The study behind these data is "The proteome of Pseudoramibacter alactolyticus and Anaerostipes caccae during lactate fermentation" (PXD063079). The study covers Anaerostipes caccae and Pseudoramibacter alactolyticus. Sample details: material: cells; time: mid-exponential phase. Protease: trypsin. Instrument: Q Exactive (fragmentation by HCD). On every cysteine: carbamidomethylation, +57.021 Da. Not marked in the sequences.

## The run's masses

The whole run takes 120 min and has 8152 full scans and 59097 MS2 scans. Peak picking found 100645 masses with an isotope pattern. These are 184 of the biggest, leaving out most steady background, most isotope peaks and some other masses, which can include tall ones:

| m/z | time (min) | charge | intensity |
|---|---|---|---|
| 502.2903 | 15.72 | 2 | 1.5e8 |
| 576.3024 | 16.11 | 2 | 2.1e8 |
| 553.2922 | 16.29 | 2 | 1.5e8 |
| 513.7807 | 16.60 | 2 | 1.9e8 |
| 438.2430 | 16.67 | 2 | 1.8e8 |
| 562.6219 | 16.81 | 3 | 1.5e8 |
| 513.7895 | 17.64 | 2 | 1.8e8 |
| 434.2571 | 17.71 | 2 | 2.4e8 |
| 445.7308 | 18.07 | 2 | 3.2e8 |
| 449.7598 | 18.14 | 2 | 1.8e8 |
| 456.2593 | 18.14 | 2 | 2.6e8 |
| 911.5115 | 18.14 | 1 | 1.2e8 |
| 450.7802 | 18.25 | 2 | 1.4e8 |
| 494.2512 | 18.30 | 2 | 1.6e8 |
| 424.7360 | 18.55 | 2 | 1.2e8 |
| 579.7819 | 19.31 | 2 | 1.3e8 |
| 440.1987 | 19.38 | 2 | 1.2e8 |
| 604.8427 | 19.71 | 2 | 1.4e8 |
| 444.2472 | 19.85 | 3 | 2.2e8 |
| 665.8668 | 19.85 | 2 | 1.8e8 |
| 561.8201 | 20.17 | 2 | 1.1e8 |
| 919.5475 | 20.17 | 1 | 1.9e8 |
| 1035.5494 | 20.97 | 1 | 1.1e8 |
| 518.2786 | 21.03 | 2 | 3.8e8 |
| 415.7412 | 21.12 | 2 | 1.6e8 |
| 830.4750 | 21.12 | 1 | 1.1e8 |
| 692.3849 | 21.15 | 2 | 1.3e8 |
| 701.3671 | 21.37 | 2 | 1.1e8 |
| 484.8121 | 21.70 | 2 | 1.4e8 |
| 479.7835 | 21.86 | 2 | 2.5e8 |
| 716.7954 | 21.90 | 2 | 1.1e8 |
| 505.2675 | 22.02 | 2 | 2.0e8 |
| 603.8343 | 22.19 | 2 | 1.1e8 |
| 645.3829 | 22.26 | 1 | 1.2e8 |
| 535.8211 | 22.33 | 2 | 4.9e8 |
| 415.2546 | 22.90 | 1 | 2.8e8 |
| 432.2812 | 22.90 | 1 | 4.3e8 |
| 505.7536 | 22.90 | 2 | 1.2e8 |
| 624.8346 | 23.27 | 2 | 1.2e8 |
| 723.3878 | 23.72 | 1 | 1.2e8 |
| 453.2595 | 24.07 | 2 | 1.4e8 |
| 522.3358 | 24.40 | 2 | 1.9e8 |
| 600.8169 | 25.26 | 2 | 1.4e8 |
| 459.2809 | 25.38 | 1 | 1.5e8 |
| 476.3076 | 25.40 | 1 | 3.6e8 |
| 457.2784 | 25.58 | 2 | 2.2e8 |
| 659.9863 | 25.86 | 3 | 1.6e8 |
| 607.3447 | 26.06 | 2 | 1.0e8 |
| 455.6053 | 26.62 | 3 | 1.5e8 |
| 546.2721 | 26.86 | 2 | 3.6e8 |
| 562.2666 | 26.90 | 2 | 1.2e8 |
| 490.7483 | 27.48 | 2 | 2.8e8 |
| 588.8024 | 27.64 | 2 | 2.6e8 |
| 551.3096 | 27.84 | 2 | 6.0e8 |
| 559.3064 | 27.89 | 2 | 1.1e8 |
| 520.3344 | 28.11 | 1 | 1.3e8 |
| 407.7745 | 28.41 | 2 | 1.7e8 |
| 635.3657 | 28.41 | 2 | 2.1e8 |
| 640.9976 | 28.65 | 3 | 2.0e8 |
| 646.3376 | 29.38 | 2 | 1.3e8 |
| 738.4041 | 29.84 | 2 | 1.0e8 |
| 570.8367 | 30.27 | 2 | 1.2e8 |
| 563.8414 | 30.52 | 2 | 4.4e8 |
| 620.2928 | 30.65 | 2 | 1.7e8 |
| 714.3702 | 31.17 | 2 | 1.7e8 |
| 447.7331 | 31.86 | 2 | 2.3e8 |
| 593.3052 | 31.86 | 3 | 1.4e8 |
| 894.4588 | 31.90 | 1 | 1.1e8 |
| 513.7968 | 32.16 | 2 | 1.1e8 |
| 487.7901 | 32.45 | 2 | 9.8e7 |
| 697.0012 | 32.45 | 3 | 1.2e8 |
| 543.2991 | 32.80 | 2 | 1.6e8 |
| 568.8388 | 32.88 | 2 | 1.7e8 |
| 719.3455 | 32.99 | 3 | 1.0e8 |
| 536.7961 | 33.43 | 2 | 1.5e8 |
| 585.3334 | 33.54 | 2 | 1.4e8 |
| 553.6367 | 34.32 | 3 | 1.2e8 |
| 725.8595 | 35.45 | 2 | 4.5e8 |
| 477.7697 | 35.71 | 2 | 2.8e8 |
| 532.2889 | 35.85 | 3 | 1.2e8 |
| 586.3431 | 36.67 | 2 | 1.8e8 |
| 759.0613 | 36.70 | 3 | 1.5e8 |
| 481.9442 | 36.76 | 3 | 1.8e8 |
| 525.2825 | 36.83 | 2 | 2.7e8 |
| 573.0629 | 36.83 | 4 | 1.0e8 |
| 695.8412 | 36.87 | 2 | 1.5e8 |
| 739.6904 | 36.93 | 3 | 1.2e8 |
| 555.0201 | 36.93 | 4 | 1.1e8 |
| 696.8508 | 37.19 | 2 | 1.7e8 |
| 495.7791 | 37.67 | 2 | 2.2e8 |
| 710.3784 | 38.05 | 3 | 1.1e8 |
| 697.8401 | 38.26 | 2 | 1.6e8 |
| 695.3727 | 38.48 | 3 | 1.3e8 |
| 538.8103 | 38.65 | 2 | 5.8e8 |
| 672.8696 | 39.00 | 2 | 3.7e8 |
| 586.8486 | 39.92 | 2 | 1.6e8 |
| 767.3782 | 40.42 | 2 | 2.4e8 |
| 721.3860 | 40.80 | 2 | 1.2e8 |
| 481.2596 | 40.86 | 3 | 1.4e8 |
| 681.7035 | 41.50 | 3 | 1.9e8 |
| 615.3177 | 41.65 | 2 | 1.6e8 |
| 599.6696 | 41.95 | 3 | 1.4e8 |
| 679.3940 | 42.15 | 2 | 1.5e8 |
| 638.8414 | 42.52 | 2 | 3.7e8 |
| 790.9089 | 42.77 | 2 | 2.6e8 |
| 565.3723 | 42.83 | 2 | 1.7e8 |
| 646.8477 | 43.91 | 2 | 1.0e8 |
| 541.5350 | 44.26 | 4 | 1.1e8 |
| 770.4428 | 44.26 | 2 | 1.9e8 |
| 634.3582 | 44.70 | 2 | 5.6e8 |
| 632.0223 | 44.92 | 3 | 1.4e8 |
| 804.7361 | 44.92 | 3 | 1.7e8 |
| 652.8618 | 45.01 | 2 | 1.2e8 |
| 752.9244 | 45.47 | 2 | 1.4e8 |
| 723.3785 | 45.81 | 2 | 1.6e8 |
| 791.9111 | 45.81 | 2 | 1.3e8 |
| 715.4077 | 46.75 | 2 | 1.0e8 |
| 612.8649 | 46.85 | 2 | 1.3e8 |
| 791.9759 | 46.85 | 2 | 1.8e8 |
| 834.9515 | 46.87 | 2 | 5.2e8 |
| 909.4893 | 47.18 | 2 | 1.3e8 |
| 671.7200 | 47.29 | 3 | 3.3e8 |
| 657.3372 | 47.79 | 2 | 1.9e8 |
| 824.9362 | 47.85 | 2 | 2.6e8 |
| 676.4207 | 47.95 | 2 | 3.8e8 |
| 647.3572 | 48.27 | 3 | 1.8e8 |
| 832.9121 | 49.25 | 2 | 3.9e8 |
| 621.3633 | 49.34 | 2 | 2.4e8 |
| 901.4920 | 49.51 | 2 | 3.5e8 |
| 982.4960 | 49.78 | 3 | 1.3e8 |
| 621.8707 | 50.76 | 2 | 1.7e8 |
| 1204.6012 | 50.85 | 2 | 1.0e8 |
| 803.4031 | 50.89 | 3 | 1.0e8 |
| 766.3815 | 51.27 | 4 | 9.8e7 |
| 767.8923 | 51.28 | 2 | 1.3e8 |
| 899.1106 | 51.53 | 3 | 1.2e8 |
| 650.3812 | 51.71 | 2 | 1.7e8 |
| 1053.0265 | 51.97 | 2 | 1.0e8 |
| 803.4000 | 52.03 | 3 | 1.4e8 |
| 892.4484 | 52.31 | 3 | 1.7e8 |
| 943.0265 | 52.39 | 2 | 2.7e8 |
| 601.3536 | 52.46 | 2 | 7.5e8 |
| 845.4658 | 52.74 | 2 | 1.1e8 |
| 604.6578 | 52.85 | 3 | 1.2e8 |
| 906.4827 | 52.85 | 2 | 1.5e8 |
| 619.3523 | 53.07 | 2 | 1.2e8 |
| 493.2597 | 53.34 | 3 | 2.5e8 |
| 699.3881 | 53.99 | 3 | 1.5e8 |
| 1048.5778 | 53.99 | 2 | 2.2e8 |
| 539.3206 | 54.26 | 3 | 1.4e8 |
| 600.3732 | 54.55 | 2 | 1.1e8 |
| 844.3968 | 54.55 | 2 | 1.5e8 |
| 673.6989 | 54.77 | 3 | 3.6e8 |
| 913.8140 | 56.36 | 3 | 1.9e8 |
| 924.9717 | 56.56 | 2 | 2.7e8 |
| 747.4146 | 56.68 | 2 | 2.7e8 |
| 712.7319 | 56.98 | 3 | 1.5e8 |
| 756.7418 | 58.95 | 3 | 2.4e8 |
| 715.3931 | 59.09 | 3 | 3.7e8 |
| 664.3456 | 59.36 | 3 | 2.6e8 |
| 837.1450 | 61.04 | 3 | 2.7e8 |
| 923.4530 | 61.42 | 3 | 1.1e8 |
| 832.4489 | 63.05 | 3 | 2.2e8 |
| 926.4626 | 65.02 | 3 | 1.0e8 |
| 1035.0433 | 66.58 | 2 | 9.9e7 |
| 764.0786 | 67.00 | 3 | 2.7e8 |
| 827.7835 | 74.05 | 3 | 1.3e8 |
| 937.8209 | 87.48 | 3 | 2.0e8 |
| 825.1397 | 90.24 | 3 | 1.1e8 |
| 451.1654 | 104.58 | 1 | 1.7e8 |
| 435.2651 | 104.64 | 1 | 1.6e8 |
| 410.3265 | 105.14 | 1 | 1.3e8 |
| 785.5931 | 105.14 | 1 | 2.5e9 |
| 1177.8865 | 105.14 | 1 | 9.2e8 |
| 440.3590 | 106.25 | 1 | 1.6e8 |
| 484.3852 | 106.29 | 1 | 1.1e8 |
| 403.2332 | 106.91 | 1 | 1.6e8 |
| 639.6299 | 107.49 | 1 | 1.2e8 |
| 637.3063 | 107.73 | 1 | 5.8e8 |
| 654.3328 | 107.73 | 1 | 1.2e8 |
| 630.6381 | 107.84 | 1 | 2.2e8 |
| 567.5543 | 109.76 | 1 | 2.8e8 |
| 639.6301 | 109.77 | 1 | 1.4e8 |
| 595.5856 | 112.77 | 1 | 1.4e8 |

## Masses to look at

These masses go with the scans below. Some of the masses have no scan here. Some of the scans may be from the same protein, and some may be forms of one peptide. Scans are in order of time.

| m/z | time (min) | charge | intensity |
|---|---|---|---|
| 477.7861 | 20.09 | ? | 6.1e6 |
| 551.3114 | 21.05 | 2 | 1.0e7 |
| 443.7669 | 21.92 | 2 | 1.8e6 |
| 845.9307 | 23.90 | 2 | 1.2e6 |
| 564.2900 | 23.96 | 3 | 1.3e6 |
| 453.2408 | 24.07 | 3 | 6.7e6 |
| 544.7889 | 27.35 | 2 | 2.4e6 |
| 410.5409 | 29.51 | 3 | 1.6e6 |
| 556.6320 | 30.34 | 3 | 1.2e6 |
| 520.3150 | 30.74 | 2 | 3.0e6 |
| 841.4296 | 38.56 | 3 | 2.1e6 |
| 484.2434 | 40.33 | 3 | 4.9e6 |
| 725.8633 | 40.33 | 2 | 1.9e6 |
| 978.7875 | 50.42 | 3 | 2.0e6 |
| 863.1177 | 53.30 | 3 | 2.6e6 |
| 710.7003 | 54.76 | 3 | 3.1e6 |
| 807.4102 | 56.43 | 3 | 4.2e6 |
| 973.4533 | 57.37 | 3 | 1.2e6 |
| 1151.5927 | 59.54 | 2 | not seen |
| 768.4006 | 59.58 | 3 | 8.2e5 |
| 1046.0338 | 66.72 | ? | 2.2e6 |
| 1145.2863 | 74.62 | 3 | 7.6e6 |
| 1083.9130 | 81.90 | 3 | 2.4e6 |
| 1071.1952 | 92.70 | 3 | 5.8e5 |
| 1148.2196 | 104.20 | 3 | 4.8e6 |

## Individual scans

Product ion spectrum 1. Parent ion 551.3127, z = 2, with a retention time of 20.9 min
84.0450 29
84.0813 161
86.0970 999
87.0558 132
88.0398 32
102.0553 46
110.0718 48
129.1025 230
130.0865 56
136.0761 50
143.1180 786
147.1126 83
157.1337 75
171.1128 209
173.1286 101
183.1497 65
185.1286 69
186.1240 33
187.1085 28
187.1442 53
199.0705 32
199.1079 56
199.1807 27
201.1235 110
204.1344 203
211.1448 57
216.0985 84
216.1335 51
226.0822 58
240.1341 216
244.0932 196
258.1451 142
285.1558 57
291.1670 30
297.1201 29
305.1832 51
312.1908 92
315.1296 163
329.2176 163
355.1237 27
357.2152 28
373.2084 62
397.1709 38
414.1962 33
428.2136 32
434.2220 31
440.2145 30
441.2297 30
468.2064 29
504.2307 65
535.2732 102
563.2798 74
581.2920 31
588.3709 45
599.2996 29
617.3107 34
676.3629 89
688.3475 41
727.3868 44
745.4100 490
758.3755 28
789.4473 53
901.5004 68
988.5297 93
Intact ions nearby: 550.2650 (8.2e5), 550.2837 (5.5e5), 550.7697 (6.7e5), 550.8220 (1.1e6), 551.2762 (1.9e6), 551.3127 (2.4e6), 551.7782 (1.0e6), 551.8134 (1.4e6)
Labelled peaks: {"y1 +K": 147.1126, "y3 +GT": 305.1832, "y4 +E": 434.2220, "y5 +T": 535.2732, "y7 +PI": 745.4100, "y7²⁺": 373.2084, "y9 +GV": 901.5004, "y10 +S": 988.5297, "b2 +IS": 201.1235, "b3 +G": 258.1451, "b4 +V": 357.2152, "y1-H2O": 129.1025, "y1-NH3": 130.0865, "b3-H2O": 240.1341, "a2": 173.1286, "a4": 329.2176, "int PIT": 312.1908, "int PITEGT": 599.2996, "imm(E-H2O)": 84.0450, "imm(K-NH3)": 84.0813, "imm(L/I)": 86.0970, "imm(E)": 102.0553}
Candidate sequences:
1. ISGVPITEGTK | 95%
Source protein: Inosine-5'-monophosphate dehydrogenase (guaB, B0MGB3, Anaerostipes caccae)

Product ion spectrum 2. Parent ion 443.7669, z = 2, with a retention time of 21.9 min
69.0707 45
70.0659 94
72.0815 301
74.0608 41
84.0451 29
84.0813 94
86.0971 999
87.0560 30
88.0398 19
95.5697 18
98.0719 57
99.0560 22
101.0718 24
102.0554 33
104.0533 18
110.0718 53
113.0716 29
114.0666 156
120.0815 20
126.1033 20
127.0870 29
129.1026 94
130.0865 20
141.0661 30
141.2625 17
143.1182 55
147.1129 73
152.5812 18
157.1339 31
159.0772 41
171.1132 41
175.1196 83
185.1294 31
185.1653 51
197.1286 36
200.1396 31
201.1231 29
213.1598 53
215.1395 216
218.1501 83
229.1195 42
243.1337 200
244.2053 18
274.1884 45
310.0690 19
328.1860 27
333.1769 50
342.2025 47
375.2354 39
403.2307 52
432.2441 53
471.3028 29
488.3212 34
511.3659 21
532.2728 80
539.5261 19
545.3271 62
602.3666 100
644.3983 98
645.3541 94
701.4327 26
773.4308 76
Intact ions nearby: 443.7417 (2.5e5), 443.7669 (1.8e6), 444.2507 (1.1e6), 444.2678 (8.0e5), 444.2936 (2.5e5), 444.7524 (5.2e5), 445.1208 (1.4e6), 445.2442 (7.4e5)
Labelled peaks: {"y1 +K": 147.1129, "y2 +A": 218.1501, "y3 +D": 333.1769, "y4 +V": 432.2441, "y5 +I": 545.3271, "y6 +V": 644.3983, "b2 +IE": 243.1337, "b3 +V": 342.2025, "y1-H2O": 129.1026, "y1-NH3": 130.0865, "y2-H2O": 200.1396, "y2-NH3": 201.1231, "a2": 215.1395, "int VI-CO": 185.1653, "int VI": 213.1598, "int EV": 229.1195, "int IVD": 328.1860, "imm(V)": 72.0815, "imm(E-H2O)": 84.0451, "imm(K-NH3)": 84.0813, "imm(L/I)": 86.0971, "imm(D)": 88.0398, "imm(E)": 102.0554}
Candidate sequences:
1. IEVIVDAK | 99%
Source protein: Hsp90 protein (ANACAC_01070, B0MBQ0, Anaerostipes caccae)
Further peaks fit a co-eluting peptide: ADVNLSIR, charge 2, m/z 444.25; its peaks: y1 175.1196, y3 375.2354, y4 488.3212, y5 602.3666, y6 701.4327

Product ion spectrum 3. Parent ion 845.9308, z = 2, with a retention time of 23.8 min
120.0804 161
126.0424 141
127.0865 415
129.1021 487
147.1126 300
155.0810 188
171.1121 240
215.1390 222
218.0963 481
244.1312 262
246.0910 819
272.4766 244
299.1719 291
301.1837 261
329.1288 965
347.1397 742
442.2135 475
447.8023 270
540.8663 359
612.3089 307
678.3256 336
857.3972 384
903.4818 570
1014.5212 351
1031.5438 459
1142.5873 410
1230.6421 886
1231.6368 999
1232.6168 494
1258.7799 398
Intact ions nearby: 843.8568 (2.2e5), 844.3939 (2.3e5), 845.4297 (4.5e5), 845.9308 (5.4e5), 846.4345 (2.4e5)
Labelled peaks: {"y1 +K": 147.1126, "y8": 903.4818, "y9 +Q": 1031.5438, "y11 +AQ": 1230.6421, "b2 +NM": 246.0910, "b3 +T": 347.1397, "y1-H2O": 129.1021, "y9-NH3": 1014.5212, "y10-NH3": 1142.5873, "b3-H2O": 329.1288, "b4-H2O": 442.2135, "a2": 218.0963, "int TI": 215.1390, "int DK": 244.1312, "y11 iso1": 1231.6368}
Candidate sequences:
1. NMTIAQQADEVDKVK via the M+1 peak | 90%
Source protein: Inosine-5'-monophosphate dehydrogenase (guaB, B0MGB3, Anaerostipes caccae)

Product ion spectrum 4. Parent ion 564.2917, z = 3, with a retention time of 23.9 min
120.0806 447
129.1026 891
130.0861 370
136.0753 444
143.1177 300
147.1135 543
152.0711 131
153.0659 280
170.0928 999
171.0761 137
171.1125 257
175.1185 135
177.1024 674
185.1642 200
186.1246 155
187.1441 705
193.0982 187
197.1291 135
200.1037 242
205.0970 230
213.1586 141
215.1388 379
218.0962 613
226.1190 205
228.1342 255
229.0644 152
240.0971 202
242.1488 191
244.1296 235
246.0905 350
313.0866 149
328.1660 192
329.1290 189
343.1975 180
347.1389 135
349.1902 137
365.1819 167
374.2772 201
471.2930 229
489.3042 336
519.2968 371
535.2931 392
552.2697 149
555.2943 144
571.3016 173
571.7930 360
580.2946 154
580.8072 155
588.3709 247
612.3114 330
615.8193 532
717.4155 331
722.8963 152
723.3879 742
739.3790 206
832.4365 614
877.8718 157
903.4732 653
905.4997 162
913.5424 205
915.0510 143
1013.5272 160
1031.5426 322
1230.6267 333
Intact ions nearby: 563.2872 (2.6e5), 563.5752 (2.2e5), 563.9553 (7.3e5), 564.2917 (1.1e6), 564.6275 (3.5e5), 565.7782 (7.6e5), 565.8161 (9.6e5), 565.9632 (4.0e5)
Labelled peaks: {"y1 +K": 147.1135, "y3 +KV": 374.2772, "y4 +D": 489.3042, "y5 +V": 588.3709, "y6 +E": 717.4155, "y7 +D": 832.4365, "y8 +A": 903.4732, "y9 +Q": 1031.5426, "y10²⁺ +Q": 580.2946, "y11 +A": 1230.6267, "y11²⁺": 615.8193, "y13²⁺ +TI": 722.8963, "b2 +NM": 246.0905, "b3 +T": 347.1389, "y1-H2O": 129.1026, "y1-NH3": 130.0861, "y4-H2O": 471.2930, "y9-H2O": 1013.5272, "y10-H2O²⁺": 571.3016, "y10-NH3²⁺": 571.7930, "b2-NH3": 229.0644, "b3-H2O": 329.1290, "a2": 218.0962, "int VDK": 343.1975}
Candidate sequences:
1. NMTIAQQADEVDKVK via the M+1 peak | 99%
Source protein: Inosine-5'-monophosphate dehydrogenase (guaB, B0MGB3, Anaerostipes caccae)

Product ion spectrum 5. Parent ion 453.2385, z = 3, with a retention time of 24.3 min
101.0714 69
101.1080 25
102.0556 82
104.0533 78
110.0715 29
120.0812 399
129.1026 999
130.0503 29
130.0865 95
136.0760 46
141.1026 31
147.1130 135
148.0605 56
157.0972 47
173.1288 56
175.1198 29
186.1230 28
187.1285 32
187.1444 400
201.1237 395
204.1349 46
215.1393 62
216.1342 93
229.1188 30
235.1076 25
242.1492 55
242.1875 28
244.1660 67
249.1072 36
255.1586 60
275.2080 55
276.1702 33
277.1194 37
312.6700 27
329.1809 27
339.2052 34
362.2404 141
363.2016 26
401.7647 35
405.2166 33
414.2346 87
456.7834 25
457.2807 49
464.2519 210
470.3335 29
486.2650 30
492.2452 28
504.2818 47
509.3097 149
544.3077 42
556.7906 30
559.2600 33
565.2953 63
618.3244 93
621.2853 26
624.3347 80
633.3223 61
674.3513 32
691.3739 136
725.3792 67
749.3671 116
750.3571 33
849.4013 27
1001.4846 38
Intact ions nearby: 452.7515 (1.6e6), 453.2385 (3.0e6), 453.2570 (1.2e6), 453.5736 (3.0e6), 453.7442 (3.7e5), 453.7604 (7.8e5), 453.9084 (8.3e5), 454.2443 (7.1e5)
Labelled peaks: {"y1 +K": 147.1130, "y2 +K": 275.2080, "y3 +S": 362.2404, "y4 +F": 509.3097, "y4²⁺": 255.1586, "y5 +D": 624.3347, "y5²⁺": 312.6700, "y6 +T": 725.3792, "y8 +FE": 1001.4846, "y9²⁺ +K": 565.2953, "b2 +DL": 229.1188, "b4 +KF": 504.2818, "b5 +E": 633.3223, "b7 +TD": 849.4013, "y1-H2O": 129.1026, "y1-NH3": 130.0865, "y8-H2O²⁺": 492.2452, "y9-NH3²⁺": 556.7906, "b3-H2O": 339.2052, "b4-H2O": 486.2650, "a2": 201.1237, "int FSK": 363.2016, "int KFE": 405.2166, "imm(K)": 101.1080, "imm(E)": 102.0556, "imm(F)": 120.0812}
Candidate sequences:
1. DLKFETDFSKK | 99%
Source protein: Inosine-5'-monophosphate dehydrogenase (guaB, B0MGB3, Anaerostipes caccae)

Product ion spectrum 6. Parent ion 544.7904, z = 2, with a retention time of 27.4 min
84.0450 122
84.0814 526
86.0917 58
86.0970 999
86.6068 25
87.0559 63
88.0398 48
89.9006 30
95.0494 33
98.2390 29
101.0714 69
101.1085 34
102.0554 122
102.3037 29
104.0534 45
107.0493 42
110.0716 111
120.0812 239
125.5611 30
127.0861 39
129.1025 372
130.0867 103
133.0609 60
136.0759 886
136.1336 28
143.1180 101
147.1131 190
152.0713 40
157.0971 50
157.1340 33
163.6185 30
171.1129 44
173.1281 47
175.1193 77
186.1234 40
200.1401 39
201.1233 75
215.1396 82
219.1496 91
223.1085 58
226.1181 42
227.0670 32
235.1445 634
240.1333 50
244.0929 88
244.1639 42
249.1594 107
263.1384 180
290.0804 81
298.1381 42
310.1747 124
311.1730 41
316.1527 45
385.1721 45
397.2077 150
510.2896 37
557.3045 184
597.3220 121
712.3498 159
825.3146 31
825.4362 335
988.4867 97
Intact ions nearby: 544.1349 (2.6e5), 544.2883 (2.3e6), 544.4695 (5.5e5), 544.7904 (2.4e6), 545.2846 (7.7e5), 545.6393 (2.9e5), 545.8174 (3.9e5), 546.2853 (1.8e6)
Labelled peaks: {"y1 +K": 147.1131, "y2 +Y": 310.1747, "y3 +S": 397.2077, "y4 +L": 510.2896, "y5 +S": 597.3220, "y6 +D": 712.3498, "y7 +I": 825.4362, "y8 +Y": 988.4867, "b2 +VY": 263.1384, "y1-H2O": 129.1025, "y1-NH3": 130.0867, "a2": 235.1445, "int SL-CO": 173.1281, "int SL": 201.1233, "imm(K-NH3)": 84.0814, "imm(L/I)": 86.0970, "imm(D)": 88.0398, "imm(K)": 101.1085, "imm(Y)": 136.0759}
Candidate sequences:
1. VYIDSLSYK via the M+1 peak | 99%
Source protein: Hsp90 protein (ANACAC_01070, B0MBQ0, Anaerostipes caccae)

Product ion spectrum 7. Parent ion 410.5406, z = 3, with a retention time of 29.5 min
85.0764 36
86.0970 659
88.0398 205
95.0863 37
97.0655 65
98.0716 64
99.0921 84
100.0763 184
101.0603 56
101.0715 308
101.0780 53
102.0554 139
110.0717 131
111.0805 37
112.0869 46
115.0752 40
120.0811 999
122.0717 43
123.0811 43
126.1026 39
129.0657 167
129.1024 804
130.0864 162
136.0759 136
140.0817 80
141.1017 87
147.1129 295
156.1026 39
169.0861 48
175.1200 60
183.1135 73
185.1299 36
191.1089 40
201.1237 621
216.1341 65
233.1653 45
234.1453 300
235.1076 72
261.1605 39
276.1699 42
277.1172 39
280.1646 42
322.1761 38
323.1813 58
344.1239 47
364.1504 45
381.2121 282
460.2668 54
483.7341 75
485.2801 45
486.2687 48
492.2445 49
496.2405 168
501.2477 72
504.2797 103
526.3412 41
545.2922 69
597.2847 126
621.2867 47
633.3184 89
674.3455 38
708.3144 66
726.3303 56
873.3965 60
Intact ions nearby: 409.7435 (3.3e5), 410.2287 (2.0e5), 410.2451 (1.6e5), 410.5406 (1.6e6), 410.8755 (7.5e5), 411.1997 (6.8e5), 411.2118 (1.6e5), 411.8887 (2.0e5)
Compared with scan 5, this peptide measures about 128.09 Da lighter. Recurring here: that scan's b4, b5 and y1. Shifted by that mass, divided by the ion's charge: scan 5's y3 to 234.1453 (y2 here), y4 to 381.2121 (y3 here), y4²⁺ to 191.1089 (y3²⁺ here), y5 to 496.2405 (y4 here), y6 to 597.2847 (y5 here).
Labelled peaks: {"y1 +K": 147.1129, "y2 +S": 234.1453, "y3 +F": 381.2121, "y3²⁺": 191.1089, "y4 +D": 496.2405, "y5 +T": 597.2847, "y6 +E": 726.3303, "y7 +F": 873.3965, "y8²⁺ +K": 501.2477, "b4": 504.2797, "b5 +E": 633.3184, "y1-H2O": 129.1024, "y1-NH3": 130.0864, "y2-H2O": 216.1341, "y6-H2O": 708.3144, "y8-H2O²⁺": 492.2445, "b4-H2O": 486.2687, "a1": 88.0398, "a2": 201.1237, "int FS": 235.1076, "int KF": 276.1699, "int FE": 277.1172, "int TDF": 364.1504, "imm(L/I)": 86.0970, "imm(E)": 102.0554, "imm(F)": 120.0811}
Candidate sequences:
1. DLKFETDFSK | 99%
Source protein: Inosine-5'-monophosphate dehydrogenase (guaB, B0MGB3, Anaerostipes caccae)

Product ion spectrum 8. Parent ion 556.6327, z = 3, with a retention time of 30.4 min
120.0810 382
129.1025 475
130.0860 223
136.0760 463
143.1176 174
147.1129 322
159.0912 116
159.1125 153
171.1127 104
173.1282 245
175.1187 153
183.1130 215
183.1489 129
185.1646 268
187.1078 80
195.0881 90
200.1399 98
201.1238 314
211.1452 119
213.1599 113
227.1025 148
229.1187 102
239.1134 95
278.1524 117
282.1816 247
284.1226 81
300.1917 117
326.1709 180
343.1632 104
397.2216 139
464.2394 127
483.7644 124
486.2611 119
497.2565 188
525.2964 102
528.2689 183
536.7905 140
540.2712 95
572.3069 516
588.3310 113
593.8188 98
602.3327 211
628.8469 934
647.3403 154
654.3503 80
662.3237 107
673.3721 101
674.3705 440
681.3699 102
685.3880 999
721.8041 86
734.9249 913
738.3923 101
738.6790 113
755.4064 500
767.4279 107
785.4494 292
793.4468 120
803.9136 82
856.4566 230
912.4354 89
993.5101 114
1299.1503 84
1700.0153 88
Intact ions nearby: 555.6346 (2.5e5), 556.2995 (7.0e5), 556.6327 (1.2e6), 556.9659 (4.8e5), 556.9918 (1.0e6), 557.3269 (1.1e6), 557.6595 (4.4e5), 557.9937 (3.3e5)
Labelled peaks: {"y1 +K": 147.1129, "y2 +M": 278.1524, "y3 +W": 464.2394, "y5 +PL": 674.3705, "b7": 755.4064, "b8 +T": 856.4566, "b9 +H": 993.5101, "b9²⁺": 497.2565, "b11²⁺ +PL": 602.3327, "y1-H2O": 129.1025, "y1-NH3": 130.0860, "b7-NH3": 738.3923, "b10-H2O²⁺": 536.7905, "b11-NH3²⁺": 593.8188, "int VSL-H2O": 282.1816, "int VSL": 300.1917, "int PLW": 397.2216, "int PLWM": 528.2689, "imm(W)": 159.0912}
Candidate sequences:
1. RPVSLSDTHPLWMK via the M+1 peak | 90%
Source protein: Hsp90 protein (ANACAC_01070, B0MBQ0, Anaerostipes caccae)

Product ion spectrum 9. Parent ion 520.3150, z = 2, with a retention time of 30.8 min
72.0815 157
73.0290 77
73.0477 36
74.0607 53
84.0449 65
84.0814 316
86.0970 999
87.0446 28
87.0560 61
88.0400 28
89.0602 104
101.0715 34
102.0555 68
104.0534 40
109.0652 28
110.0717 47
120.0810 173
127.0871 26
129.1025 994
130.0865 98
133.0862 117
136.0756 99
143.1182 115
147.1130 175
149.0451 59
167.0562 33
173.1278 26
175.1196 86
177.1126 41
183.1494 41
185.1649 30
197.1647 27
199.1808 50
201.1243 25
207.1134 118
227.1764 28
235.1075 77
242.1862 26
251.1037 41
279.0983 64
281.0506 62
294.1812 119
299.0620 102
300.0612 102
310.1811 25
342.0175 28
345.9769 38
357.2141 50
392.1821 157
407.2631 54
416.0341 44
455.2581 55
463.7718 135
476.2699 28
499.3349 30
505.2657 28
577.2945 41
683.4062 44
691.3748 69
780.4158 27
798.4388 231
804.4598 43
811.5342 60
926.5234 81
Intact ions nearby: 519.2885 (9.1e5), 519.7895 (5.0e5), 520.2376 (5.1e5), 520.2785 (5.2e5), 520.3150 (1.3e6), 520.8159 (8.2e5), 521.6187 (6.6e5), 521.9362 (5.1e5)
Labelled peaks: {"y1 +K": 147.1130, "y2 +F": 294.1812, "y3 +L": 407.2631, "y5 +YI": 683.4062, "y6 +D": 798.4388, "y7 +K": 926.5234, "y7²⁺": 463.7718, "b2 +IK": 242.1862, "b3 +D": 357.2141, "y1-H2O": 129.1025, "y1-NH3": 130.0865, "y7-NH3²⁺": 455.2581, "int DYI": 392.1821, "int DYIL": 505.2657, "imm(K-NH3)": 84.0814, "imm(L/I)": 86.0970, "imm(D)": 88.0400, "imm(F)": 120.0810, "imm(Y)": 136.0756}
Candidate sequences:
1. IKDYILFK | 99%
Source protein: Hsp90 protein (ANACAC_01070, B0MBQ0, Anaerostipes caccae)

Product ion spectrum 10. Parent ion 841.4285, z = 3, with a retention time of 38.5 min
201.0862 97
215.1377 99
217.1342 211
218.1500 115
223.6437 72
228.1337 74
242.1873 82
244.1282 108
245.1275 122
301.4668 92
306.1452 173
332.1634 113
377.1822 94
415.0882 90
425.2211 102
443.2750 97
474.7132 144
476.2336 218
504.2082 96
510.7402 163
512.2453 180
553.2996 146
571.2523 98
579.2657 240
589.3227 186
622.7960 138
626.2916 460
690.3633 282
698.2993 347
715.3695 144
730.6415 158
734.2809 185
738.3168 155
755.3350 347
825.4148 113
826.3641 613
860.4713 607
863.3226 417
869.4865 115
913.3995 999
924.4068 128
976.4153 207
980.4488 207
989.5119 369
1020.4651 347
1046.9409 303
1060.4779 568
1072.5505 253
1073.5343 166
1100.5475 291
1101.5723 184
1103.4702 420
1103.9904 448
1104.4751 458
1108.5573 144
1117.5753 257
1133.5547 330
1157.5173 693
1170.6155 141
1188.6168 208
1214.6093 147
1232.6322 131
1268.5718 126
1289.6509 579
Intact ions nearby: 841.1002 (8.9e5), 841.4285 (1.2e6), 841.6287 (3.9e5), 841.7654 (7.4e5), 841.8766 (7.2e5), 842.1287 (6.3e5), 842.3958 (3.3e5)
Labelled peaks: {"y2 +AK": 218.1500, "y4 +EE": 476.2336, "y5 +L": 589.3227, "y6 +T": 690.3633, "y8 +GI": 860.4713, "y9 +E": 989.5119, "y10 +Q": 1117.5753, "y11 +A": 1188.6168, "y12 +T": 1289.6509, "b2 +IK": 242.1873, "b9": 1020.4651, "b9²⁺": 510.7402, "b10 +L": 1133.5547, "b11 +V": 1232.6322, "y10-NH3": 1100.5475, "y11-H2O": 1170.6155, "b11-H2O": 1214.6093}
Candidate sequences:
1. IKESMTSENLVTAQEGITLEEAK via the M+1 peak | 99%
Source protein: Inosine-5'-monophosphate dehydrogenase (guaB, B0MGB3, Anaerostipes caccae)

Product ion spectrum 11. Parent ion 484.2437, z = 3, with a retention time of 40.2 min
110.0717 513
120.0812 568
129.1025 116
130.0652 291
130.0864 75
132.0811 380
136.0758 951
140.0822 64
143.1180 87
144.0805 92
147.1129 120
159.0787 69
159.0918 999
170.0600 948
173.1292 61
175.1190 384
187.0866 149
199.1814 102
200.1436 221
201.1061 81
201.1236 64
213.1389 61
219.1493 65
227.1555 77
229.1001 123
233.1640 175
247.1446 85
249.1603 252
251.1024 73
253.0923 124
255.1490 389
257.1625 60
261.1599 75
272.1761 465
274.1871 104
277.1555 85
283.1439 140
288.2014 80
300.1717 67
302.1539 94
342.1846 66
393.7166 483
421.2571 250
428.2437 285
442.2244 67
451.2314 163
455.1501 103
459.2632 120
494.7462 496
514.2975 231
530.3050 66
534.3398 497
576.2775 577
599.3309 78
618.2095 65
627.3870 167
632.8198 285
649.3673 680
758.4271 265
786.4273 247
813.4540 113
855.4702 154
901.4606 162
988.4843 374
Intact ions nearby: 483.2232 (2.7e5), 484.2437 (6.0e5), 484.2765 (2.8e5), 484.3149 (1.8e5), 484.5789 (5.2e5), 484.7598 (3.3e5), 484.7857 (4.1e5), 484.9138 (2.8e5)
Labelled peaks: {"y1 +R": 175.1190, "y2 +V": 274.1871, "y3 +F": 421.2571, "y4 +I": 534.3398, "y5 +D": 649.3673, "y6 +H": 786.4273, "y6²⁺": 393.7166, "y7 +D": 901.4606, "y7²⁺": 451.2314, "y8 +S": 988.4843, "y8²⁺": 494.7462, "y9²⁺ +Y": 576.2775, "y10²⁺ +L": 632.8198, "b2 +WL": 300.1717, "y2-NH3": 257.1625, "y7-H2O²⁺": 442.2244, "a2": 272.1761, "int FV-CO": 219.1493, "int IF-CO": 233.1640, "int FV": 247.1446, "int LY-CO": 249.1603, "int YS": 251.1024, "int DH": 253.0923, "int IF": 261.1599, "int LY": 277.1555, "int SDHD": 455.1501, "imm(H)": 110.0717, "imm(F)": 120.0812, "imm(Y)": 136.0758, "imm(W)": 159.0918}
Candidate sequences:
1. WLYSDHDIFVR | 99%
Source protein: Hsp90 protein (ANACAC_01070, B0MBQ0, Anaerostipes caccae)

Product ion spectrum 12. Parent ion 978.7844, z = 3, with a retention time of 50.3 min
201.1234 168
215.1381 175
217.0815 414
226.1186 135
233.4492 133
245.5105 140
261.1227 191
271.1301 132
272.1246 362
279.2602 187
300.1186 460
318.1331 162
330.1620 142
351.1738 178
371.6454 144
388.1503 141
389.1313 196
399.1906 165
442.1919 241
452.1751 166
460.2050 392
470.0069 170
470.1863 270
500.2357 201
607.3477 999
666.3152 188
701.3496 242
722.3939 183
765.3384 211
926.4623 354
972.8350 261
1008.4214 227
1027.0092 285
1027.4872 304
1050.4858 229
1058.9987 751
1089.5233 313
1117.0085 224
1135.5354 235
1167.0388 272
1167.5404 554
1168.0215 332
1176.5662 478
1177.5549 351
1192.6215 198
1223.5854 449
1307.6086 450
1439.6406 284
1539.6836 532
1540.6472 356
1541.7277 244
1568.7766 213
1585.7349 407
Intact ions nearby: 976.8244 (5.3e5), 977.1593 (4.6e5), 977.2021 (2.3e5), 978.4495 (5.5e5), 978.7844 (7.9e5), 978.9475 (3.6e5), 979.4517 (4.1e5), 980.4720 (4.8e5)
Labelled peaks: {"y3 +M[+15.9949]GK": 351.1738, "y7": 765.3384, "y9 +QD": 1008.4214, "y14": 1585.7349, "y19²⁺": 1058.9987, "y21²⁺ +TD": 1167.0388, "y22²⁺ +I": 1223.5854, "b2 +SE": 217.0815, "b4 +N[+0.9840]G": 389.1313, "b19²⁺": 1027.4872, "y7-CH4SO": 701.3496, "y19-NH3²⁺": 1050.4858, "b5-H2O": 470.1863, "int N[+0.9840]GV": 272.1246, "y21²⁺ iso1": 1167.5404}
Candidate sequences:
1. SEN[+0.9840]GVITDPFSLSPEHTIQDADDLM[+15.9949]GK via the M+1 peak | 85%
Source protein: Inosine-5'-monophosphate dehydrogenase (guaB, B0MGB3, Anaerostipes caccae)

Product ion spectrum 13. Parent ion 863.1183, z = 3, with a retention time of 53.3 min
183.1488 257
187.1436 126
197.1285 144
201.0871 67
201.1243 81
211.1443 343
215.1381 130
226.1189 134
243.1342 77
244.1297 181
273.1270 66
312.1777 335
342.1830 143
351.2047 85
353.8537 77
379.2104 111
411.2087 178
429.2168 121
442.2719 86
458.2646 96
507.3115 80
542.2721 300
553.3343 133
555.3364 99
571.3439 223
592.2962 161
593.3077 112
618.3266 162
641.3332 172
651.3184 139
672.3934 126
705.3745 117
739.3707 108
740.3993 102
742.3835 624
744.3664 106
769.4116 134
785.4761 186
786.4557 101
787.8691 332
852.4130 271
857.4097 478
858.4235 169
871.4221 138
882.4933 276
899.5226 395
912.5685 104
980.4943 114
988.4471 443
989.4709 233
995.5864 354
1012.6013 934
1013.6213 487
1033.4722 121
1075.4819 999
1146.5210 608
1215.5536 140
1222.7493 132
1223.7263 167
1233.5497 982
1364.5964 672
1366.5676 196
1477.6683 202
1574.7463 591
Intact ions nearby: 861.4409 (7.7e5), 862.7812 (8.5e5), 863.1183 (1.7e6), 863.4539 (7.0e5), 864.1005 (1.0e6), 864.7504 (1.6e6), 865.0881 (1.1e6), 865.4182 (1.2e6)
Labelled peaks: {"y2 +HR": 312.1777, "y4 +TE": 542.2721, "y5 +V": 641.3332, "y6 +T": 742.3835, "y7 +D": 857.4097, "y7²⁺": 429.2168, "y8 +M": 988.4471, "y9 +S": 1075.4819, "y10 +A": 1146.5210, "y11 +S": 1233.5497, "y12 +M": 1364.5964, "y13 +L": 1477.6683, "y14 +P": 1574.7463, "y14²⁺": 787.8691, "b2 +LT": 215.1381, "b4 +DK": 458.2646, "b5 +I": 571.3439, "b6 +T": 672.3934, "b7 +L": 785.4761, "b8 +N": 899.5226, "b9 +I": 1012.6013, "b10²⁺ +P": 555.3364, "b11 +L": 1222.7493, "y11-H2O": 1215.5536, "b2-H2O": 197.1285, "b5-H2O": 553.3343, "b8-NH3": 882.4933, "b9-NH3": 995.5864, "a2": 187.1436, "int IP-CO": 183.1488, "int TV": 201.1243, "int IP": 211.1443, "int DK": 244.1297, "int PLM": 342.1830}
Candidate sequences:
1. LTDKITLNIPLMSASMDTVTEHR via the M+1 peak | 99%
Source protein: Inosine-5'-monophosphate dehydrogenase (guaB, B0MGB3, Anaerostipes caccae)

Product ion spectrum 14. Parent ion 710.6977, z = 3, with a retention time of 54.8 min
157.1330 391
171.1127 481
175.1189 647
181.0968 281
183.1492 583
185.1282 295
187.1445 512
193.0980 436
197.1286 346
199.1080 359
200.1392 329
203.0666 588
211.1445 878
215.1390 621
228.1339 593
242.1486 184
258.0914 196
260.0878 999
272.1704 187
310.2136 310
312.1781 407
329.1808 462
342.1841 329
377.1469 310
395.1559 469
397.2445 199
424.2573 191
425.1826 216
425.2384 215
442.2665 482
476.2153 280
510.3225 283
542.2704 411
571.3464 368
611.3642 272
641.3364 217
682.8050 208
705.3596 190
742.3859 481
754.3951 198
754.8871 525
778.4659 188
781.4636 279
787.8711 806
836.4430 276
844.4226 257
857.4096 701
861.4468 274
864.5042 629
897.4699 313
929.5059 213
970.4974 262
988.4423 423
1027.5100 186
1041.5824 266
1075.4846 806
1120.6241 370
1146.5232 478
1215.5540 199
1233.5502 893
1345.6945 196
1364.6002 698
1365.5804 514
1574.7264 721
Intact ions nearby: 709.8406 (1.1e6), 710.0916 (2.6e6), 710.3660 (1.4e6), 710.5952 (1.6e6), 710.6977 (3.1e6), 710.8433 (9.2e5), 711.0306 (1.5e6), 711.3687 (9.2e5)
Labelled peaks: {"y1 +R": 175.1189, "y2 +H": 312.1781, "y4 +TE": 542.2704, "y5 +V": 641.3364, "y6 +T": 742.3859, "y7 +D": 857.4096, "y8 +M": 988.4423, "y9 +S": 1075.4846, "y10 +A": 1146.5232, "y11 +S": 1233.5502, "y12 +M": 1364.6002, "y12²⁺": 682.8050, "y14 +PL": 1574.7264, "y14²⁺": 787.8711, "y15²⁺ +I": 844.4226, "b2 +IT": 215.1390, "b4 +LN": 442.2665, "y11-H2O": 1215.5540, "b2-H2O": 197.1286, "b3-H2O": 310.2136, "b4-H2O": 424.2573, "b4-NH3": 425.2384, "a2": 187.1445, "int IP-CO": 183.1492, "int LN-CO": 200.1392, "int IP": 211.1445, "int LN": 228.1339, "int TLN": 329.1808, "int PLM": 342.1841, "int MSAS": 377.1469}
Candidate sequences:
1. ITLNIPLMSASMDTVTEHR via the M+1 peak | 99%
Source protein: Inosine-5'-monophosphate dehydrogenase (guaB, B0MGB3, Anaerostipes caccae)

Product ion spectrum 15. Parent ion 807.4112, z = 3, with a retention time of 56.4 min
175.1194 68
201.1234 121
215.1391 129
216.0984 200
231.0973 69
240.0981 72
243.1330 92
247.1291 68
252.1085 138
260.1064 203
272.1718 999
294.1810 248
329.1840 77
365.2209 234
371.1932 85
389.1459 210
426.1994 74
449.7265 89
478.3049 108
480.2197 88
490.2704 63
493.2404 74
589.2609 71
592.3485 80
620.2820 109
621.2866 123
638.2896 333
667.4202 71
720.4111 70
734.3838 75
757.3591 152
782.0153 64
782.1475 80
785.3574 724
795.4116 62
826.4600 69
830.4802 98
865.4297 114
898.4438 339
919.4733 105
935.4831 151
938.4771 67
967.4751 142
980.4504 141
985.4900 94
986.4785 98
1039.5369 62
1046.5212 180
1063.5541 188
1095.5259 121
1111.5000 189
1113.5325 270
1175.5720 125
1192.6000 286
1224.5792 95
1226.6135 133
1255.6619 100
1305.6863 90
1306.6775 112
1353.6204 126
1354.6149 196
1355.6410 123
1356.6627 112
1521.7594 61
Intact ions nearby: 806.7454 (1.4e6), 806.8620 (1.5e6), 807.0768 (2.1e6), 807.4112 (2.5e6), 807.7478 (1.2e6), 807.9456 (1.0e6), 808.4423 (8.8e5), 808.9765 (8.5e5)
Labelled peaks: {"y2 +FK": 294.1810, "y3 +A": 365.2209, "y4 +L": 478.3049, "y5 +N": 592.3485, "y6 +Q": 720.4111, "y8 +QS": 935.4831, "y9 +Q": 1063.5541, "y10 +E": 1192.6000, "y11 +L": 1305.6863, "b2 +HN": 252.1085, "b4 +ID": 480.2197, "b6 +SA": 638.2896, "b7 +F": 785.3574, "b8 +I": 898.4438, "b8²⁺": 449.7265, "b9 +S": 985.4900, "b9²⁺": 493.2404, "b10 +Q": 1113.5325, "b11 +L": 1226.6135, "b12 +E": 1355.6410, "y9-NH3": 1046.5212, "y10-NH3": 1175.5720, "b6-H2O": 620.2820, "b9-H2O": 967.4751, "b10-H2O": 1095.5259, "a7": 757.3591, "int IS": 201.1234, "int LE-CO": 215.1391, "int SQ": 216.0984, "int LE": 243.1330, "int ISQ": 329.1840, "int QLE": 371.1932, "b6-H2O iso1": 621.2866}
Candidate sequences:
1. HNIDSAFISQLEQQSQNLAFK via the M+2 peak | 99%
Source protein: Hsp90 protein (ANACAC_01070, B0MBQ0, Anaerostipes caccae)

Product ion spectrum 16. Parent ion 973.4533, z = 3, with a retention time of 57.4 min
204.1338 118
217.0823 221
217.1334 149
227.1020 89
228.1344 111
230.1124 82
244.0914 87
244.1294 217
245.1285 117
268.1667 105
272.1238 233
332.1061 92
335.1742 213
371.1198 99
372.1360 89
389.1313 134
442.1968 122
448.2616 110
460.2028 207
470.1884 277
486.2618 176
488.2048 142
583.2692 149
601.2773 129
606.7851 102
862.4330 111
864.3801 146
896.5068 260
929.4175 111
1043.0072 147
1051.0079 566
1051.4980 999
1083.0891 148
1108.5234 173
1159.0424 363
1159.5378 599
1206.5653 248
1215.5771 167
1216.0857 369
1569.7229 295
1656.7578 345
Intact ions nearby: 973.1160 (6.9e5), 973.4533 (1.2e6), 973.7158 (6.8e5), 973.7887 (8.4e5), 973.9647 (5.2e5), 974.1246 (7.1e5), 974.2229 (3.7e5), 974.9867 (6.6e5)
Labelled peaks: {"y2 +GK": 204.1338, "y3 +M": 335.1742, "y4 +L": 448.2616, "y8": 864.3801, "y11 +TIQ": 1206.5653, "y14 +PEH": 1569.7229, "y15 +S": 1656.7578, "y19²⁺": 1051.0079, "y20²⁺ +D": 1108.5234, "y21²⁺ +T": 1159.0424, "y22²⁺ +I": 1215.5771, "b2 +SE": 217.0823, "b3 +N[+0.9840]": 332.1061, "b4 +G": 389.1313, "b5 +V": 488.2048, "b6 +I": 601.2773, "b4-H2O": 371.1198, "b5-H2O": 470.1884, "b6-H2O": 583.2692, "a5": 460.2028, "int PF-CO": 217.1334, "int PE": 227.1020, "int QD": 244.0914, "int PF": 245.1285, "int N[+0.9840]GV": 272.1238, "y21²⁺ iso1": 1159.5378, "y22²⁺ iso1": 1216.0857}
Candidate sequences:
1. SEN[+0.9840]GVITDPFSLSPEHTIQDADDLMGK via the M+1 peak | 90%
Source protein: Inosine-5'-monophosphate dehydrogenase (guaB, B0MGB3, Anaerostipes caccae)

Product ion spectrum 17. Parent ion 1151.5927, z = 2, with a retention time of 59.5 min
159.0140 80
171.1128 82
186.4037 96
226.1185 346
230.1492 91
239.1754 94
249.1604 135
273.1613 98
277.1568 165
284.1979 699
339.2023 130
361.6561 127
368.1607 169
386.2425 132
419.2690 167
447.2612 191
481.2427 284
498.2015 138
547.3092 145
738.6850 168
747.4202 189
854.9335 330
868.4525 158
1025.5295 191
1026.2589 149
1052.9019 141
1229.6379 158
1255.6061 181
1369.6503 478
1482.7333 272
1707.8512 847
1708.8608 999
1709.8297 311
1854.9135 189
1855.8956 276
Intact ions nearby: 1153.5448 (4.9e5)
Labelled peaks: {"y5": 547.3092, "y7 +SI": 747.4202, "y11": 1255.6061, "y12 +N": 1369.6503, "y13 +I": 1482.7333, "y15 +PQ": 1707.8512, "y16 +F": 1854.9135, "b2 +GI": 171.1128, "b3 +L": 284.1979, "b4 +Y": 447.2612, "a4": 419.2690, "int PQ": 226.1185, "int LY-CO": 249.1604, "int LY": 277.1568, "int PQI": 339.2023, "y15 iso1": 1708.8608}
Candidate sequences:
1. GILYFPQINTEYDSIEGTIK via the M+1 peak | 99%
Source protein: Hsp90 protein (ANACAC_01070, B0MBQ0, Anaerostipes caccae)

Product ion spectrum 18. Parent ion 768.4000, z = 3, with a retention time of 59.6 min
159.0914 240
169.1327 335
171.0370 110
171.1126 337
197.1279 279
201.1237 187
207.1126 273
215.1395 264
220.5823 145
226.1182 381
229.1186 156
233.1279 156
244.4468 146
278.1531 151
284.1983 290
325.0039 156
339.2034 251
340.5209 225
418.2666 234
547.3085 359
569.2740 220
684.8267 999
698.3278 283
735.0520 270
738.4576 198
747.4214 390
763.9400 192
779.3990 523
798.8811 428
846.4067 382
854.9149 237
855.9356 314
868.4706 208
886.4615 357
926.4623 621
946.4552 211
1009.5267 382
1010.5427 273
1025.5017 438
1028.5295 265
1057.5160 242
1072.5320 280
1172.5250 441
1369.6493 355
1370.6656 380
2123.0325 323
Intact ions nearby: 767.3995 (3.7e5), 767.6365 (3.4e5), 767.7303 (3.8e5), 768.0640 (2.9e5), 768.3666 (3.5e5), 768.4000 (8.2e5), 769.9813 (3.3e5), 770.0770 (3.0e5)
Labelled peaks: {"y4": 418.2666, "y5 +E": 547.3085, "y7 +SI": 747.4214, "y12": 1369.6493, "b2 +GI": 171.1126, "b3 +L": 284.1983, "y4-NH3²⁺": 201.1237, "y10-NH3²⁺": 569.2740, "y18-NH3²⁺": 1057.5160, "int PQI": 339.2034}
Candidate sequences:
1. GILYFPQINTEYDSIEGTIK via the M+2 peak | 85%
Source protein: Hsp90 protein (ANACAC_01070, B0MBQ0, Anaerostipes caccae)

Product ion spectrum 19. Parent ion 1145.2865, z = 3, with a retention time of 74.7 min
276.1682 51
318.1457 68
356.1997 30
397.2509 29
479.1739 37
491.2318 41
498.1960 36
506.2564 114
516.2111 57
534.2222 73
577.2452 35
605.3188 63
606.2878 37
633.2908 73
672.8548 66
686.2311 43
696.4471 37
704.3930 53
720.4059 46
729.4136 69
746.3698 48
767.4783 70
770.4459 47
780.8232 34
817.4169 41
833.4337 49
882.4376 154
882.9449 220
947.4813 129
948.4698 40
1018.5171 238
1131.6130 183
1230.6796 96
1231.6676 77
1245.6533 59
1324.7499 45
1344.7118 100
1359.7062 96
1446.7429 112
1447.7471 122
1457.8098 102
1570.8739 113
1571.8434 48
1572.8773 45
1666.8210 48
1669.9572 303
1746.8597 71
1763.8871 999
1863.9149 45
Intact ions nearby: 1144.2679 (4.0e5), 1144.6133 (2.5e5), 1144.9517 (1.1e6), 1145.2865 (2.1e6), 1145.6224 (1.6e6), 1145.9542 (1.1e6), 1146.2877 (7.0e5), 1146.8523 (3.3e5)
Labelled peaks: {"y2 +TR": 276.1682, "y4 +TE": 506.2564, "y5 +V": 605.3188, "y6 +V": 704.3930, "y7 +E": 833.4337, "y8 +N": 947.4813, "y9 +A": 1018.5171, "y10 +I": 1131.6130, "y11 +V": 1230.6796, "y12 +E": 1359.7062, "y13 +S": 1446.7429, "y15 +GY": 1666.8210, "y16 +P": 1763.8871, "y16²⁺": 882.4376, "b8": 767.4783, "b12": 1245.6533, "b13 +V": 1344.7118, "b13²⁺": 672.8548, "b14 +L": 1457.8098, "b14²⁺": 729.4136, "b15 +L": 1570.8739, "b16 +V": 1669.9572, "y16-NH3": 1746.8597, "b14-H2O²⁺": 720.4059, "int PGY": 318.1457, "int TFDD": 479.1739, "int PGYSE": 534.2222, "int PGYSEV": 633.2908, "y16²⁺ iso1": 882.9449, "y13 iso1": 1447.7471}
Candidate sequences:
1. GKLIGQGITFDDVLLVPGYSEVIANEVVTETR via the M+1 peak | 99%
Source protein: Inosine-5'-monophosphate dehydrogenase (guaB, B0MGB3, Anaerostipes caccae)

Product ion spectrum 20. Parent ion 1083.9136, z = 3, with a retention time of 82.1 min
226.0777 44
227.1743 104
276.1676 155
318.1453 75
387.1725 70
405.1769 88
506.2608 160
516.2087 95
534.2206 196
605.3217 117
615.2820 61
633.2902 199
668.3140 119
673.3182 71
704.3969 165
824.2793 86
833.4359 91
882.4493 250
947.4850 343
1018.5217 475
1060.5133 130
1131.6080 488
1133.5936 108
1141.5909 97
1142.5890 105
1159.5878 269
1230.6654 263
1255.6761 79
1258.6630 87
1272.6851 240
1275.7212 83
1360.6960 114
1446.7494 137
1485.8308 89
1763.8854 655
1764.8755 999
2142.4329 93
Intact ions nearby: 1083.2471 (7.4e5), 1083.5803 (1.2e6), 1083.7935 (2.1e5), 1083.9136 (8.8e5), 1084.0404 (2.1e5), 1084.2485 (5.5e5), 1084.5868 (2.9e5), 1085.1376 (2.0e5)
Labelled peaks: {"y2 +TR": 276.1676, "y4 +TE": 506.2608, "y5 +V": 605.3217, "y6 +V": 704.3969, "y7 +E": 833.4359, "y8 +N": 947.4850, "y9 +A": 1018.5217, "y10 +I": 1131.6080, "y11 +V": 1230.6654, "y13 +SE": 1446.7494, "y16 +PGY": 1763.8854, "y16²⁺": 882.4493, "b2 +LI": 227.1743, "b10": 1060.5133, "b11 +V": 1159.5878, "b12 +L": 1272.6851, "b11-H2O": 1141.5909, "b11-NH3": 1142.5890, "b12-NH3": 1255.6761, "int PGY": 318.1453, "int PGYS": 405.1769, "int PGYSE": 534.2206, "int PGYSEV": 633.2902, "y16 iso1": 1764.8755}
Candidate sequences:
1. LIGQGITFDDVLLVPGYSEVIANEVVTETR via the M+2 peak | 99%
Source protein: Inosine-5'-monophosphate dehydrogenase (guaB, B0MGB3, Anaerostipes caccae)

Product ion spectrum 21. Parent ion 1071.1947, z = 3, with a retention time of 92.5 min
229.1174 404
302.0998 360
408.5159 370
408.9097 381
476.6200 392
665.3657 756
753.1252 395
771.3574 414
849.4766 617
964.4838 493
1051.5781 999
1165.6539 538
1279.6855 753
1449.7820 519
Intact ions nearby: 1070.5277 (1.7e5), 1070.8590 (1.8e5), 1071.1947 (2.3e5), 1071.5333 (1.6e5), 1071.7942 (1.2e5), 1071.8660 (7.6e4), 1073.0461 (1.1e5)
Labelled peaks: {"y5": 665.3657, "y7 +AL": 849.4766, "y9 +TT": 1051.5781, "y11 +DI": 1279.6855, "b2 +ID": 229.1174, "b8": 771.3574, "int DAD": 302.0998}
Candidate sequences:
1. IDADVEGALKEDSEEDLTDITTALTELFR via the M+2 peak | 60%
Source protein: Hsp90 protein (ANACAC_01070, B0MBQ0, Anaerostipes caccae), if the peptide is right

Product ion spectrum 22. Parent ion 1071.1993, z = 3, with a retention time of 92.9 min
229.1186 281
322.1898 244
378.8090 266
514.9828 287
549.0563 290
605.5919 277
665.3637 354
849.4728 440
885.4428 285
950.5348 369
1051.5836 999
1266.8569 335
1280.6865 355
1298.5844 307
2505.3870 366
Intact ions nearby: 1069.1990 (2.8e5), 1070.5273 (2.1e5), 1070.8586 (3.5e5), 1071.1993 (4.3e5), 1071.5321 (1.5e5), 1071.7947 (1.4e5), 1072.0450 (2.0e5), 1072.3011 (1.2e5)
Labelled peaks: {"y2 +FR": 322.1898, "y5 +TEL": 665.3637, "y8 +TAL": 950.5348, "y9 +T": 1051.5836, "b2 +ID": 229.1186}
Candidate sequences:
1. IDADVEGALKEDSEEDLTDITTALTELFR via the M+2 peak | 60%
Source protein: Hsp90 protein (ANACAC_01070, B0MBQ0, Anaerostipes caccae), if the peptide is right

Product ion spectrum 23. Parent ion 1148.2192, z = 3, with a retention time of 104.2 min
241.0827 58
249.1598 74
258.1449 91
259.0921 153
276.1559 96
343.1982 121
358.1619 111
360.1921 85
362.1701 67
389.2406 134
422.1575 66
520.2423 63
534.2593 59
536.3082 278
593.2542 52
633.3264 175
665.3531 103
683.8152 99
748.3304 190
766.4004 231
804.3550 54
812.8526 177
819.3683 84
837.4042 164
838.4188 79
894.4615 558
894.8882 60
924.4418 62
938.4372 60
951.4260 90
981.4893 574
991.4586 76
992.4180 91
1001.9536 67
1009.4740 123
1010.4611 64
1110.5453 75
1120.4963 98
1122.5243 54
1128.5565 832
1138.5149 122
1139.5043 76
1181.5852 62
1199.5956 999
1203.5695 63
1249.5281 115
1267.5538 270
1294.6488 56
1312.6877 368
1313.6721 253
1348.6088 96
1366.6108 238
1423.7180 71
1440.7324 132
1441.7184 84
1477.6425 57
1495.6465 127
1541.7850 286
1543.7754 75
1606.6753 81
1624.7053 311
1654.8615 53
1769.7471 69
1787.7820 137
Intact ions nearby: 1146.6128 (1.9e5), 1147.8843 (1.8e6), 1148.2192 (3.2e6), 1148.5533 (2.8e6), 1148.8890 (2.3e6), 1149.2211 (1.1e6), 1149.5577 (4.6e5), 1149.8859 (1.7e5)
Labelled peaks: {"y2 +EK": 276.1559, "y3 +L": 389.2406, "y4 +F": 536.3082, "y5 +E": 665.3531, "y6 +T": 766.4004, "y8 +GA": 894.4615, "y9 +S": 981.4893, "y10 +F": 1128.5565, "y11 +A": 1199.5956, "y12 +I": 1312.6877, "y13 +Q": 1440.7324, "y14 +T": 1541.7850, "y15 +I": 1654.8615, "b3 +FVD": 362.1701, "b5 +TG": 520.2423, "b6 +L": 633.3264, "b9 +GM[+15.9949]T": 938.4372, "b10 +A": 1009.4740, "b11 +E": 1138.5149, "b12 +E": 1267.5538, "b13 +V": 1366.6108, "b14 +E": 1495.6465, "b15 +E": 1624.7053, "b16 +Y": 1787.7820, "y2-H2O": 258.1449, "y10-H2O": 1110.5453, "y11-H2O": 1181.5852, "y13-NH3": 1423.7180, "b8-H2O": 819.3683, "b10-H2O": 991.4586, "b11-H2O": 1120.4963, "b12-H2O": 1249.5281, "b13-H2O": 1348.6088, "b14-H2O": 1477.6425, "b15-H2O": 1606.6753, "b16-H2O": 1769.7471, "int EE-H2O": 241.0827, "int EE": 259.0921, "int ITQ": 343.1982, "int EEV": 358.1619, "int EEY": 422.1575}
Candidate sequences:
1. FVDTGLGM[+15.9949]TAEEVEEYITQIAFSGATEFLEK via the M+1 peak | 99%
Source protein: Hsp90 protein (ANACAC_01070, B0MBQ0, Anaerostipes caccae)

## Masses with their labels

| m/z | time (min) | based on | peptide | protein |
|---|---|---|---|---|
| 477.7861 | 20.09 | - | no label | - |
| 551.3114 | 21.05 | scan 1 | ISGVPITEGTK | guaB |
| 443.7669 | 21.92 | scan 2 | IEVIVDAK | Hsp90 protein (B0MBQ0) |
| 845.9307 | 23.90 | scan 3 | NMTIAQQADEVDKVK via the M+1 peak | guaB |
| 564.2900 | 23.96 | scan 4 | NMTIAQQADEVDKVK via the M+1 peak | guaB |
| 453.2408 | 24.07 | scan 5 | DLKFETDFSKK | guaB |
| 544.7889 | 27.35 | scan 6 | VYIDSLSYK via the M+1 peak | Hsp90 protein (B0MBQ0) |
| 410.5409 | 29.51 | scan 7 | DLKFETDFSK | guaB |
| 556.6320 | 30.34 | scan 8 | RPVSLSDTHPLWMK via the M+1 peak | Hsp90 protein (B0MBQ0) |
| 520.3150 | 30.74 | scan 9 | IKDYILFK | Hsp90 protein (B0MBQ0) |
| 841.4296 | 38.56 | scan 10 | IKESMTSENLVTAQEGITLEEAK via the M+1 peak | guaB |
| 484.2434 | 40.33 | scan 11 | WLYSDHDIFVR | Hsp90 protein (B0MBQ0) |
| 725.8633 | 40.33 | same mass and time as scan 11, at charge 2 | WLYSDHDIFVR | Hsp90 protein (B0MBQ0) |
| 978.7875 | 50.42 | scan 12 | SEN[+0.9840]GVITDPFSLSPEHTIQDADDLM[+15.9949]GK via the M+1 peak | guaB |
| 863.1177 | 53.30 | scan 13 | LTDKITLNIPLMSASMDTVTEHR via the M+1 peak | guaB |
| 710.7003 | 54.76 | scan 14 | ITLNIPLMSASMDTVTEHR via the M+1 peak | guaB |
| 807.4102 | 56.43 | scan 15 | HNIDSAFISQLEQQSQNLAFK via the M+2 peak | Hsp90 protein (B0MBQ0) |
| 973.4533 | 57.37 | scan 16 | SEN[+0.9840]GVITDPFSLSPEHTIQDADDLMGK via the M+1 peak | guaB |
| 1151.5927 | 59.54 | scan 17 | GILYFPQINTEYDSIEGTIK via the M+1 peak | Hsp90 protein (B0MBQ0) |
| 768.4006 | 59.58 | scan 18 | GILYFPQINTEYDSIEGTIK via the M+2 peak | Hsp90 protein (B0MBQ0) |
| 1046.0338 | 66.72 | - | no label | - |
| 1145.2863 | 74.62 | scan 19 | GKLIGQGITFDDVLLVPGYSEVIANEVVTETR via the M+1 peak | guaB |
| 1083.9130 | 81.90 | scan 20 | LIGQGITFDDVLLVPGYSEVIANEVVTETR via the M+2 peak | guaB |
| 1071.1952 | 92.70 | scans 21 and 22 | IDADVEGALKEDSEEDLTDITTALTELFR via the M+2 peak (uncertain) | Hsp90 protein (B0MBQ0), if the peptide is right |
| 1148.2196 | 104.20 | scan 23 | FVDTGLGM[+15.9949]TAEEVEEYITQIAFSGATEFLEK via the M+1 peak | Hsp90 protein (B0MBQ0) |

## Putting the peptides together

- Scans 1, 3, 4, 5, 7, 10, 12, 13, 14, 16, 19 and 20: 10 peptides of Inosine-5'-monophosphate dehydrogenase (guaB, B0MGB3, Anaerostipes caccae). These scans cover residues 2-56, 73-87, 89-115, 118-128 and 137-170 of its 484 residues.
- Scans 2, 6, 8, 9, 11, 15, 17, 18 and 23: 8 peptides of Hsp90 protein (ANACAC_01070, B0MBQ0, Anaerostipes caccae). These scans cover residues 22-32, 64-71, 77-107, 135-143, 267-280, 320-339, 437-444 and 497-517 of its 663 residues. Scans 21 and 22 may belong here too.